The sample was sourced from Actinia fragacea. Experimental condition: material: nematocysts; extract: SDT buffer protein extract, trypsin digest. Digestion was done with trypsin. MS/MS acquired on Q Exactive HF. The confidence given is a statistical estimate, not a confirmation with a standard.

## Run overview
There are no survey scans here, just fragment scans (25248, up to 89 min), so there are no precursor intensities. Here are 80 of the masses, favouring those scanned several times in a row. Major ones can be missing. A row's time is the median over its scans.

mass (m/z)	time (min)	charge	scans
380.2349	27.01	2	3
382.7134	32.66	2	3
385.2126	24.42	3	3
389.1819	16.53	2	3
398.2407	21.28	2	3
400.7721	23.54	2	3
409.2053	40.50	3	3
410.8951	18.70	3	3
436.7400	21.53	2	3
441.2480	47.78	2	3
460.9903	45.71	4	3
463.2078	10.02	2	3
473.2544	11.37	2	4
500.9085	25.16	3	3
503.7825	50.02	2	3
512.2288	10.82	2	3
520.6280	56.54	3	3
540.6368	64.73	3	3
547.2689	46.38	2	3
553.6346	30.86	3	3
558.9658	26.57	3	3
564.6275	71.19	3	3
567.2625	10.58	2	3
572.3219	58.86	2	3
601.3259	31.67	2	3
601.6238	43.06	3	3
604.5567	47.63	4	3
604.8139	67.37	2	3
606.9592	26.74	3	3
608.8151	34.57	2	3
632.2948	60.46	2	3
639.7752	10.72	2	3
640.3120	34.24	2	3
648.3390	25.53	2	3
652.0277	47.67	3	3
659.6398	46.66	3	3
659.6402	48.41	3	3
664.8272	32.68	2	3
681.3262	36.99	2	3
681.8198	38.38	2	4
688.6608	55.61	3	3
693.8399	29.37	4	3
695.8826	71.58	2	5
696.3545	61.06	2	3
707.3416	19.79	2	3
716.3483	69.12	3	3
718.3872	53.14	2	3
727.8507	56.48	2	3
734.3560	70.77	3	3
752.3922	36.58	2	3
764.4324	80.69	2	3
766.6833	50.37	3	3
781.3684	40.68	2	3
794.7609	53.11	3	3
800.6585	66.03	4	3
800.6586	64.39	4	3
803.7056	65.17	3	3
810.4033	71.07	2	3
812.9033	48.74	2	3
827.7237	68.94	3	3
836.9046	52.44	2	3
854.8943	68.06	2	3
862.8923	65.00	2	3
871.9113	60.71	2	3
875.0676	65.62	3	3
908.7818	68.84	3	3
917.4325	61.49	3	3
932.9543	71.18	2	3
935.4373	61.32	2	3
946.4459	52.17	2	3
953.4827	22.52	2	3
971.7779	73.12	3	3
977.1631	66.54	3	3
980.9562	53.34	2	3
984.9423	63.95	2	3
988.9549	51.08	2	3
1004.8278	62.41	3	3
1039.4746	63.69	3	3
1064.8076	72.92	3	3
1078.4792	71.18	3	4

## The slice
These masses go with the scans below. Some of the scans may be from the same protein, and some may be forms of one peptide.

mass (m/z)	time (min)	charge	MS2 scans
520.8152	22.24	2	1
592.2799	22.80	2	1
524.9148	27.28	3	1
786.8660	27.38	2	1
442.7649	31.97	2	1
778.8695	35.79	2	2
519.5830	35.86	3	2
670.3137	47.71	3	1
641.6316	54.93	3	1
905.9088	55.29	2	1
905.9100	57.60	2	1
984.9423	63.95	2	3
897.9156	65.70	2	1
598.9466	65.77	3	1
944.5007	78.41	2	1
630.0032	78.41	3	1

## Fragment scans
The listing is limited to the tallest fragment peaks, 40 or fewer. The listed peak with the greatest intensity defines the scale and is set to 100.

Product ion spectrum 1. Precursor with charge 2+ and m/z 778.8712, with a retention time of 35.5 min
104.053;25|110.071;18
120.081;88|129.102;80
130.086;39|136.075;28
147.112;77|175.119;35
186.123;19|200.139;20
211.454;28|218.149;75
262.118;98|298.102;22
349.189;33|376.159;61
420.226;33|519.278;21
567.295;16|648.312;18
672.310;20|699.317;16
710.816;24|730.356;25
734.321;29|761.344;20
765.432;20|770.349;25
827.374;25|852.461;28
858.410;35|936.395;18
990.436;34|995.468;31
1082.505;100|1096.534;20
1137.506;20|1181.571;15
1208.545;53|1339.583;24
Likeliest peptide: FNNVSHQYFAMAK, high
Protein: Uncharacterized protein LOC116287357 (LOC116287357, A0A6P8H0D8, Actinia tenebrosa)
Fragment matches: immonium M (104.053), immonium H (110.071), immonium F (120.081), y1-H2O (129.102), y1-NH3 (130.086), immonium Y (136.075), y1 (147.112), y2-H2O (200.139), y2 (218.149), b2 (262.118), y3 (349.189), b3 (376.159), y4 (420.226), y5 (567.295), y11++ (648.312), b6 (699.317), y6 (730.356), parent-NH3++ (770.349), b7 (827.374), y7 (858.410), b8 (990.436), y8 (995.468), y9 (1082.505), b9 (1137.506), y10 (1181.571), b10 (1208.545), b11 (1339.583)

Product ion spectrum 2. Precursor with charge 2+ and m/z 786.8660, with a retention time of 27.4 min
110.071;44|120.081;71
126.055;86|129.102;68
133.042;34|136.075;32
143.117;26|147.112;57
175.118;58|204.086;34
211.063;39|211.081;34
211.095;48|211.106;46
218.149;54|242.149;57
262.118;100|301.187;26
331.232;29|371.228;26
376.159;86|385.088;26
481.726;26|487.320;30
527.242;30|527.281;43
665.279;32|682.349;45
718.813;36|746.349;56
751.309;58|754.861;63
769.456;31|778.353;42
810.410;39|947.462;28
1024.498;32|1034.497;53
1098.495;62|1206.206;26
Relative to scan 1, the neutral mass is about 15.99 Da heavier. The peaks in common include that scan's b2, b3, y1 and y2. Moved by the same mass: that scan's y6 to 746.349, y9 to 1098.495.
Likeliest peptide: FNNVSHQYFAM[Oxidation]AK, high
Protein: Uncharacterized protein LOC116287357 (LOC116287357, A0A6P8H0D8, Actinia tenebrosa)
Fragment matches: immonium H (110.071), immonium F (120.081), y1-H2O (129.102), immonium Y (136.075), y1 (147.112), y2 (218.149), b2 (262.118), y3-CH4SO (301.187), b3 (376.159), y6-CH4SO (682.349), y6 (746.349), parent-CH4SO++ (754.861), parent-NH3++ (778.353), y7-CH4SO (810.410), y8-CH4SO (947.462), y9-CH4SO (1034.497), y9 (1098.495)

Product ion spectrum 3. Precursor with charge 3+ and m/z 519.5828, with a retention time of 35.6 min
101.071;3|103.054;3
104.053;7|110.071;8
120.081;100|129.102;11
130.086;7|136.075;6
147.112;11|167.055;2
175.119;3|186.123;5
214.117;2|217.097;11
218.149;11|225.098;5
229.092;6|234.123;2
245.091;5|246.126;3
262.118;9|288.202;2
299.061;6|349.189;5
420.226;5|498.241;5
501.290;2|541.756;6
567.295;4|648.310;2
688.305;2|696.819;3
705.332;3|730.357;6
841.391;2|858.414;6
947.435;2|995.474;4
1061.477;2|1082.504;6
The same neutral mass as scan 1, in a different charge state and at about the same time. Shared peaks include scan 1's y3, y4, y5, y6, y7, y8, y9 and y11++.
Likeliest peptide: FNNVSHQYFAMAK, high
Protein: Uncharacterized protein LOC116287357 (LOC116287357, A0A6P8H0D8, Actinia tenebrosa)
Fragment matches: immonium Q (101.071), immonium M (104.053), immonium H (110.071), immonium F (120.081), y1-H2O (129.102), y1-NH3 (130.086), immonium Y (136.075), y1 (147.112), internal NV-CO (186.123), internal NV (214.117), y2 (218.149), internal SH (225.098), internal NN (229.092), a2 (234.123), b2-NH3 (245.091), b2 (262.118), y3 (349.189), y4 (420.226), y8++ (498.241), y9++ (541.756), y5 (567.295), y11++ (648.310), y12++ (705.332), y6 (730.357), y7-NH3 (841.391), y7 (858.414), y8 (995.474), y9 (1082.504)

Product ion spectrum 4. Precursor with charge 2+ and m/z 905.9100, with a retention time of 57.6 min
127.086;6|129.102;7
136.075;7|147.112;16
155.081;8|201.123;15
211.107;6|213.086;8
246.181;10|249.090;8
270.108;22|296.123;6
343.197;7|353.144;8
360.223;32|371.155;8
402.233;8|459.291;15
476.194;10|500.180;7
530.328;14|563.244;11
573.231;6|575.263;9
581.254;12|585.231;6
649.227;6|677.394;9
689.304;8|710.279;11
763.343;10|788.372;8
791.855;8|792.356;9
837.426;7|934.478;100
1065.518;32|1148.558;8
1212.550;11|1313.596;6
Likeliest peptide: EVGPDTM[Oxidation]MPC[Carbamidomethyl]FAVNVK, high
Protein: Uncharacterized protein LOC116287357 (LOC116287357, A0A6P8H0D8, Actinia tenebrosa)
Fragment matches: internal GP-CO (127.086), y1-H2O (129.102), y1 (147.112), internal GP (155.081), a2 (201.123), b2-H2O (211.107), internal PD (213.086), y2 (246.181), internal TM[Oxidation] (249.090), internal GPD (270.108), y3-NH3 (343.197), y3 (360.223), internal GPDT (371.155), y4 (459.291), internal PC[Carbamidomethyl]FA (476.194), y5 (530.328), internal PC[Carbamidomethyl]FAV (575.263), b6-H2O (581.254), y6 (677.394), internal PC[Carbamidomethyl]FAVN (689.304), y13++ (763.343), y14++ (791.855), y14++ 13C (792.356), y7 (837.426), y8 (934.478), y9 (1065.518), y10-CH4SO (1148.558), y10 (1212.550), y11 (1313.596)

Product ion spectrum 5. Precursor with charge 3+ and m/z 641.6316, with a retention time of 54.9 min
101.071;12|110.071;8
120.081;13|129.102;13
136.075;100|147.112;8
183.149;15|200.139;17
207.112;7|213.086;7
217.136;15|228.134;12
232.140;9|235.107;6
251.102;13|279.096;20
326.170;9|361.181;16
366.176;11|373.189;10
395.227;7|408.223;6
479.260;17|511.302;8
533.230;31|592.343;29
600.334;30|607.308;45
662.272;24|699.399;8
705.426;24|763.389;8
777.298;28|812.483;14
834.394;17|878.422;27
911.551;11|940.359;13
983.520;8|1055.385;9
Likeliest peptide: LHDLLLYDYDEGDEGR, high
Protein: Uncharacterized protein LOC116287357 (LOC116287357, A0A6P8H0D8, Actinia tenebrosa)
Fragment matches: immonium H (110.071), immonium Y (136.075), y2 (232.140), internal YD-CO (251.102), internal YD (279.096), y3 (361.181), b3 (366.176), b4 (479.260), y5 (533.230), b5 (592.343), y6 (662.272), b6 (705.426), y7 (777.298), y8 (940.359), b8 (983.520), y9 (1055.385)
Further peaks fit a co-eluting peptide: NLDKEYAPIDGVPDFTK [z=3] - y1 (147.112), b2 (228.134), y3 (395.227), y5 (607.308), b7 (834.394), y8 (878.422)

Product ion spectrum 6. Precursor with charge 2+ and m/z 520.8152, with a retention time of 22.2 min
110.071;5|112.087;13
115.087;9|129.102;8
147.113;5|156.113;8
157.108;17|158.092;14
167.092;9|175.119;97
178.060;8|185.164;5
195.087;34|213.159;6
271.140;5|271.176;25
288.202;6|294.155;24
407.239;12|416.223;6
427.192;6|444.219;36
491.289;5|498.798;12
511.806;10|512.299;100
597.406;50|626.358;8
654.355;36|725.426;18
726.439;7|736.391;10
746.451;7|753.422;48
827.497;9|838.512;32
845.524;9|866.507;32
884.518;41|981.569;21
Likeliest peptide: RGTEPLVLR, high
Protein: Uncharacterized protein LOC116287357 (LOC116287357, A0A6P8H0D8, Actinia tenebrosa)
Fragment matches: immonium R-NH3 (112.087), y1-H2O (157.108), y1-NH3 (158.092), y1 (175.119), internal LV-CO (185.164), internal LV (213.159), b5++ (271.140), y2-NH3 (271.176), y2 (288.202), a4 (416.223), b4-NH3 (427.192), b4 (444.219), parent-H2O++ (511.806), parent-NH3++ (512.299), y5 (597.406), a6 (626.358), b6 (654.355), a7 (725.426), b7-NH3 (736.391), b7 (753.422), y7 (827.497), a8 (838.512), b8 (866.507), y8 (884.518)

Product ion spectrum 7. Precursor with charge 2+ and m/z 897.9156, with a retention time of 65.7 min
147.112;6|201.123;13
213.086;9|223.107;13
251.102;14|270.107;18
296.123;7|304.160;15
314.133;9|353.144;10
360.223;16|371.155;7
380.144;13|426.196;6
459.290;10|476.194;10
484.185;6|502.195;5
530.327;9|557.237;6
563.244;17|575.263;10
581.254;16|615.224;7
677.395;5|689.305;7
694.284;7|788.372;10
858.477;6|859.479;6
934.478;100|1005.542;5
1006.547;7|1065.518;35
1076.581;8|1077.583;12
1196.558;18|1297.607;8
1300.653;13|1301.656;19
Compared with scan 4, this peptide measures about 15.99 Da lighter. Shared peaks include scan 4's y1, y3, y4, y5, y6, y8 and y9. Moved by the same mass: that scan's y10 to 1196.558, y11 to 1297.607.
Likeliest peptide: EVGPDTMMPC[Carbamidomethyl]FAVNVK, high
Protein: Uncharacterized protein LOC116287357 (LOC116287357, A0A6P8H0D8, Actinia tenebrosa)
Fragment matches: y1 (147.112), a2 (201.123), internal PD (213.086), internal GPD (270.107), internal PDT-H2O (296.123), internal PDT (314.133), y3 (360.223), internal GPDT (371.155), y4 (459.290), internal PC[Carbamidomethyl]FA (476.194), y5 (530.327), internal PC[Carbamidomethyl]FAV (575.263), b6-H2O (581.254), y6 (677.395), internal PC[Carbamidomethyl]FAVN (689.305), y8 (934.478), y9 (1065.518), y10 (1196.558), y11 (1297.607)

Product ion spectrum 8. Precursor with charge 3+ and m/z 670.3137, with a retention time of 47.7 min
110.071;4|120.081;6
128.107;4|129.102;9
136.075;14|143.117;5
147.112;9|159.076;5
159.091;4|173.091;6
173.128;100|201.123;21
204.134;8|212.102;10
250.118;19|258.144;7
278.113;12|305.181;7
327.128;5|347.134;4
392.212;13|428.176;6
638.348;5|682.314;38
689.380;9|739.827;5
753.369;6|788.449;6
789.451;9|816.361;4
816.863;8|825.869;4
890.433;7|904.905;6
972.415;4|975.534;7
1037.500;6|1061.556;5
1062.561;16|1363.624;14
Likeliest peptide: SIGTATDPNDFHDFVSTGK, high
Protein: Uncharacterized protein LOC116287357 (LOC116287357, A0A6P8H0D8, Actinia tenebrosa)
Fragment matches: immonium H (110.071), immonium F (120.081), y1-H2O (129.102), y1 (147.112), internal GT (159.076), internal TA (173.091), a2 (173.128), b2 (201.123), y2 (204.134), internal PN (212.102), b3 (258.144), y3 (305.181), internal DPN (327.128), y4 (392.212), internal TDPN (428.176), y6 (638.348), y12++ (682.314), y13++ (739.827), y7 (753.369), y15-H2O++ (816.863), y15++ (825.869), y8 (890.433), y17++ (904.905), b10 (972.415), y9 (1037.500), y12 (1363.624)

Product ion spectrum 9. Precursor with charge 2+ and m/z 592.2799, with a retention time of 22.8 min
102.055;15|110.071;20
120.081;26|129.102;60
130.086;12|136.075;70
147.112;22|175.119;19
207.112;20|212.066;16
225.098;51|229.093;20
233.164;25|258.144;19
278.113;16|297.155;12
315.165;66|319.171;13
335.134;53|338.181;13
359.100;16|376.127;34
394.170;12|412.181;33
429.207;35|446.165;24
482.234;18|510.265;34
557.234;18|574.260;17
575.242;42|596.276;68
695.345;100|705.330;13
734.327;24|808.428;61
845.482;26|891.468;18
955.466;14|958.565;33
Likeliest peptide: NNM[Oxidation]IVNYSGR, high
Protein: Uncharacterized protein LOC116287357 (LOC116287357, A0A6P8H0D8, Actinia tenebrosa)
Fragment matches: immonium Y (136.075), y1 (175.119), b2-NH3 (212.066), b2 (229.093), y3 (319.171), b3-NH3 (359.100), b3 (376.127), y4 (482.234), y5 (596.276), y6 (695.345), y7 (808.428), y8-CH4SO (891.468), y8 (955.466)

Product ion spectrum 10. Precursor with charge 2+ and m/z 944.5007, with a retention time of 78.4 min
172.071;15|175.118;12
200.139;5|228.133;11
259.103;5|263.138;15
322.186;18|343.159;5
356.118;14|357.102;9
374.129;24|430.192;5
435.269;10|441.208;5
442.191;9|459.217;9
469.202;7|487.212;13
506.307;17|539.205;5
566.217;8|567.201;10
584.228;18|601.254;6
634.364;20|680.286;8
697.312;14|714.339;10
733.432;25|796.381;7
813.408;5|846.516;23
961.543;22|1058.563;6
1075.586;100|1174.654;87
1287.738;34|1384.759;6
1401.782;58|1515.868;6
Likeliest peptide: GNSDINLVNDIVQAIFR, high
Protein: Uncharacterized protein LOC116287357 (LOC116287357, A0A6P8H0D8, Actinia tenebrosa)
Fragment matches: b2 (172.071), y1 (175.118), internal IN-CO (200.139), internal IN (228.133), b3 (259.103), y2 (322.186), internal DIN (343.159), b4-H2O (356.118), b4-NH3 (357.102), b4 (374.129), internal NSDI (430.192), y3 (435.269), a5 (459.217), b5-H2O (469.202), b5 (487.212), y4 (506.307), b6-NH3 (584.228), b6 (601.254), y5 (634.364), b7-NH3 (697.312), b7 (714.339), y6 (733.432), b8-NH3 (796.381), b8 (813.408), y7 (846.516), y8 (961.543), y9-NH3 (1058.563), y9 (1075.586), y10 (1174.654), y11 (1287.738), y12-NH3 (1384.759), y12 (1401.782)

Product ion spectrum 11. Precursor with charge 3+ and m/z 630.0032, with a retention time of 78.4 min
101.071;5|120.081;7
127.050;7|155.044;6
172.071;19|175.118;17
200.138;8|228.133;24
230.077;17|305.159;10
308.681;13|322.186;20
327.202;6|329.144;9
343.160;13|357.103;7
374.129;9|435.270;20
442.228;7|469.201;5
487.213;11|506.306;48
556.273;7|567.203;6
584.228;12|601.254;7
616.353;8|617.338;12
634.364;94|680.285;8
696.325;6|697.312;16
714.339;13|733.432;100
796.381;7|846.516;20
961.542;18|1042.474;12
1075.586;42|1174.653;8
The same neutral mass as scan 10, in a different charge state and at about the same time. Recurring here: scan 10's y3, y4, y5, y6, y7, y8, y9 and y10.
Likeliest peptide: GNSDINLVNDIVQAIFR, high
Protein: Uncharacterized protein LOC116287357 (LOC116287357, A0A6P8H0D8, Actinia tenebrosa)
Fragment matches: immonium Q (101.071), immonium F (120.081), b2-NH3 (155.044), b2 (172.071), y1 (175.118), internal IN-CO (200.138), internal IN (228.133), internal ND (230.077), y2-NH3 (305.159), y2 (322.186), internal NLV (327.202), internal VND (329.144), internal DIN (343.160), b4-NH3 (357.103), b4 (374.129), y3 (435.270), internal LVND (442.228), b5-H2O (469.201), b5 (487.213), y4 (506.306), b6-NH3 (584.228), b6 (601.254), y5-NH3 (617.338), y5 (634.364), b7-H2O (696.325), b7-NH3 (697.312), b7 (714.339), y6 (733.432), b8-NH3 (796.381), y7 (846.516), y8 (961.542), b10 (1042.474), y9 (1075.586), y10 (1174.653)

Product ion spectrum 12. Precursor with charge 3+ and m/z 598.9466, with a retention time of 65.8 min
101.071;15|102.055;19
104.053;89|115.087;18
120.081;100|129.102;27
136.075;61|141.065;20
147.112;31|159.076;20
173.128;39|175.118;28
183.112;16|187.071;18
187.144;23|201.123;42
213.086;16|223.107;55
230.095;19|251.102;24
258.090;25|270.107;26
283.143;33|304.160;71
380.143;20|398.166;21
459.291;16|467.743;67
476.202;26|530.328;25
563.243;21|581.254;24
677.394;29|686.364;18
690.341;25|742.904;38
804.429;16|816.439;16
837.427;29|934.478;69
The same neutral mass as scan 7, in a different charge state and at about the same time. Recurring here: that scan's y1, y4, y5, y6 and y8.
Likeliest peptide: EVGPDTMMPC[Carbamidomethyl]FAVNVK, fairly high
Protein: Uncharacterized protein LOC116287357 (LOC116287357, A0A6P8H0D8, Actinia tenebrosa)
Fragment matches: a1 (102.055), immonium M (104.053), immonium F (120.081), y1-H2O (129.102), y1 (147.112), a2 (201.123), internal PD (213.086), internal PC[Carbamidomethyl]-CO (230.095), internal PC[Carbamidomethyl] (258.090), internal GPD (270.107), y4 (459.291), y8++ (467.743), y5 (530.328), b6-H2O (581.254), y6 (677.394), y7 (837.427), y8 (934.478)

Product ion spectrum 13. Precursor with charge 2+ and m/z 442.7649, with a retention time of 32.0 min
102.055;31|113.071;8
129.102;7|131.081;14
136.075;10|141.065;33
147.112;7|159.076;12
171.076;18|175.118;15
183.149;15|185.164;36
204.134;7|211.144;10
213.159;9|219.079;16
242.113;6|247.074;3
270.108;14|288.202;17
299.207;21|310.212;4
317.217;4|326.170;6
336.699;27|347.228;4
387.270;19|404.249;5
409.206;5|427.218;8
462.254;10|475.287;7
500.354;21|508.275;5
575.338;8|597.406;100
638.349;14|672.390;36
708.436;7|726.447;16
Against scan 6, the neutral mass is about 156.10 Da lighter. The peaks in common include that scan's y1, y2 and y5.
Likeliest peptide: GTEPLVLR, high
Protein: Uncharacterized protein LOC116287357 (LOC116287357, A0A6P8H0D8, Actinia tenebrosa)
Fragment matches: immonium E (102.055), a2 (131.081), b2-H2O (141.065), b2 (159.076), y1 (175.118), internal PL-CO (183.149), internal LV-CO (185.164), internal PL (211.144), internal LV (213.159), b3-H2O (270.108), y2 (288.202), y5++ (299.207), internal PLV (310.212), y3 (387.270), y4 (500.354), y5 (597.406), y6-H2O (708.436), y6 (726.447)

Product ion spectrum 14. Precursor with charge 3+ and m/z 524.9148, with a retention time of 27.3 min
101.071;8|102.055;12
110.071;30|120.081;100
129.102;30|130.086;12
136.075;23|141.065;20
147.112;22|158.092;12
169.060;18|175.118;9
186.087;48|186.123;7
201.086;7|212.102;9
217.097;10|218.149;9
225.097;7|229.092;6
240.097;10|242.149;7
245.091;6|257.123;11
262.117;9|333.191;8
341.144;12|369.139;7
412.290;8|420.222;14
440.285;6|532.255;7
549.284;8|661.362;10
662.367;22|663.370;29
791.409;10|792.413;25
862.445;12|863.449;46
The same neutral mass as scan 2, at another charge and at about the same time. Shared peaks include that scan's b2, y1 and y2.
Likeliest peptide: FNNVSHQYFAM[Oxidation]AK, fairly high; alternatively FNNVSH[Oxidation]QYFAMAK, very low
The site of the modification is ambiguous.
Protein: Uncharacterized protein LOC116287357 (LOC116287357, A0A6P8H0D8, Actinia tenebrosa)
Fragment matches for the first candidate: immonium Q (101.071), immonium H (110.071), immonium F (120.081), y1-H2O (129.102), y1-NH3 (130.086), immonium Y (136.075), y1 (147.112), y2 (218.149), b2-NH3 (245.091), b2 (262.117)

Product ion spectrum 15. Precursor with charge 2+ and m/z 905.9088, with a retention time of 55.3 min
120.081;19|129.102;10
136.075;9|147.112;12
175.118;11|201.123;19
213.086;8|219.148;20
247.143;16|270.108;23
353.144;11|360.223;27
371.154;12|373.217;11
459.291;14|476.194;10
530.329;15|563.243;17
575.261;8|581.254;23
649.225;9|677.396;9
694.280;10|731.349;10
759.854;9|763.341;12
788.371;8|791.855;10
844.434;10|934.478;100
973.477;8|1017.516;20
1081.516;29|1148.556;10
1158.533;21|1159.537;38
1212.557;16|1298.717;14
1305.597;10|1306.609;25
The same precursor as scan 4, but 2 min earlier. A modification may sit on another residue here, which would move the fragments between the two sites. Shared peaks include that scan's y3, y4, y5, y6, y8, y10, y13++ and y14++.
Likeliest peptide: EVGPDTMM[Oxidation]PC[Carbamidomethyl]FAVNVK, high
Protein: Uncharacterized protein LOC116287357 (LOC116287357, A0A6P8H0D8, Actinia tenebrosa)
Fragment matches: immonium F (120.081), y1-H2O (129.102), y1 (147.112), a2 (201.123), internal PD (213.086), internal GPD (270.108), y3 (360.223), internal GPDT (371.154), y4 (459.291), internal PC[Carbamidomethyl]FA (476.194), y5 (530.329), internal PC[Carbamidomethyl]FAV (575.261), b6-H2O (581.254), y6 (677.396), y13-CH4SO++ (731.349), y14-CH4SO++ (759.854), y13++ (763.341), y14++ (791.855), y8 (934.478), y9-CH4SO (1017.516), y9 (1081.516), y10-CH4SO (1148.556), y10 (1212.557)

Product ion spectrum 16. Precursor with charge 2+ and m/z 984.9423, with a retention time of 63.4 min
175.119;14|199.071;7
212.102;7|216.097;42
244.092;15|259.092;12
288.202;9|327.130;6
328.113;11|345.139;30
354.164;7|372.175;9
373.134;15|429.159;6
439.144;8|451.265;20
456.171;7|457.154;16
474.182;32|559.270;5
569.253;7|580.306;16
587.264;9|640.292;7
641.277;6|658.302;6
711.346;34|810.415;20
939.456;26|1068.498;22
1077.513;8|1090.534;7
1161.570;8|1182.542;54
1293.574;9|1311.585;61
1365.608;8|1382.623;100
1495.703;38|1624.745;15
Likeliest peptide: TNEELAENEEVMEYLR, high
Protein: Uncharacterized protein LOC116287357 (LOC116287357, A0A6P8H0D8, Actinia tenebrosa)
Fragment matches: y1 (175.119), b2-NH3 (199.071), b2 (216.097), internal NE (244.092), internal EE (259.092), y2 (288.202), b3-H2O (327.130), b3-NH3 (328.113), b3 (345.139), internal EEL-H2O (354.164), internal EEL (372.175), internal NEE (373.134), y3 (451.265), b4-H2O (456.171), b4-NH3 (457.154), b4 (474.182), a5 (559.270), b5-H2O (569.253), y4 (580.306), b5 (587.264), b6-H2O (640.292), b6-NH3 (641.277), b6 (658.302), y5 (711.346), y6 (810.415), y7 (939.456), y8 (1068.498), y9 (1182.542), y10-H2O (1293.574), y10 (1311.585), y11 (1382.623), y12 (1495.703), y13 (1624.745)

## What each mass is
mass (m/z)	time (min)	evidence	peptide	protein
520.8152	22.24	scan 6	RGTEPLVLR	Uncharacterized protein LOC116287357 (A0A6P8H0D8)
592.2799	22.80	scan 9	NNM[Oxidation]IVNYSGR	Uncharacterized protein LOC116287357 (A0A6P8H0D8)
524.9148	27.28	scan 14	FNNVSHQYFAM[Oxidation]AK (site uncertain)	Uncharacterized protein LOC116287357 (A0A6P8H0D8)
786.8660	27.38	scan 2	FNNVSHQYFAM[Oxidation]AK	Uncharacterized protein LOC116287357 (A0A6P8H0D8)
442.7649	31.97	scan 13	GTEPLVLR	Uncharacterized protein LOC116287357 (A0A6P8H0D8)
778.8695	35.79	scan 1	FNNVSHQYFAMAK	Uncharacterized protein LOC116287357 (A0A6P8H0D8)
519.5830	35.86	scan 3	FNNVSHQYFAMAK	Uncharacterized protein LOC116287357 (A0A6P8H0D8)
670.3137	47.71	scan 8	SIGTATDPNDFHDFVSTGK	Uncharacterized protein LOC116287357 (A0A6P8H0D8)
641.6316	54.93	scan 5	LHDLLLYDYDEGDEGR	Uncharacterized protein LOC116287357 (A0A6P8H0D8)
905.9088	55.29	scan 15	EVGPDTMM[Oxidation]PC[Carbamidomethyl]FAVNVK	Uncharacterized protein LOC116287357 (A0A6P8H0D8)
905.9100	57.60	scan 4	EVGPDTM[Oxidation]MPC[Carbamidomethyl]FAVNVK	Uncharacterized protein LOC116287357 (A0A6P8H0D8)
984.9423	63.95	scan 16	TNEELAENEEVMEYLR	Uncharacterized protein LOC116287357 (A0A6P8H0D8)
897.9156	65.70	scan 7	EVGPDTMMPC[Carbamidomethyl]FAVNVK	Uncharacterized protein LOC116287357 (A0A6P8H0D8)
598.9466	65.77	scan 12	EVGPDTMMPC[Carbamidomethyl]FAVNVK	Uncharacterized protein LOC116287357 (A0A6P8H0D8)
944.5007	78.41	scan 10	GNSDINLVNDIVQAIFR	Uncharacterized protein LOC116287357 (A0A6P8H0D8)
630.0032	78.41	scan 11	GNSDINLVNDIVQAIFR	Uncharacterized protein LOC116287357 (A0A6P8H0D8)

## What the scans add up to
- Scans 1, 2, 3, 4, 5, 6, 7, 8, 9, 10, 11, 12, 13, 14, 15 and 16: 9 peptides of Uncharacterized protein LOC116287357 (LOC116287357, A0A6P8H0D8, Actinia tenebrosa). These scans cover residues 571-619, 700-718, 723-745, 764-772 and 779-794 of its 946 residues.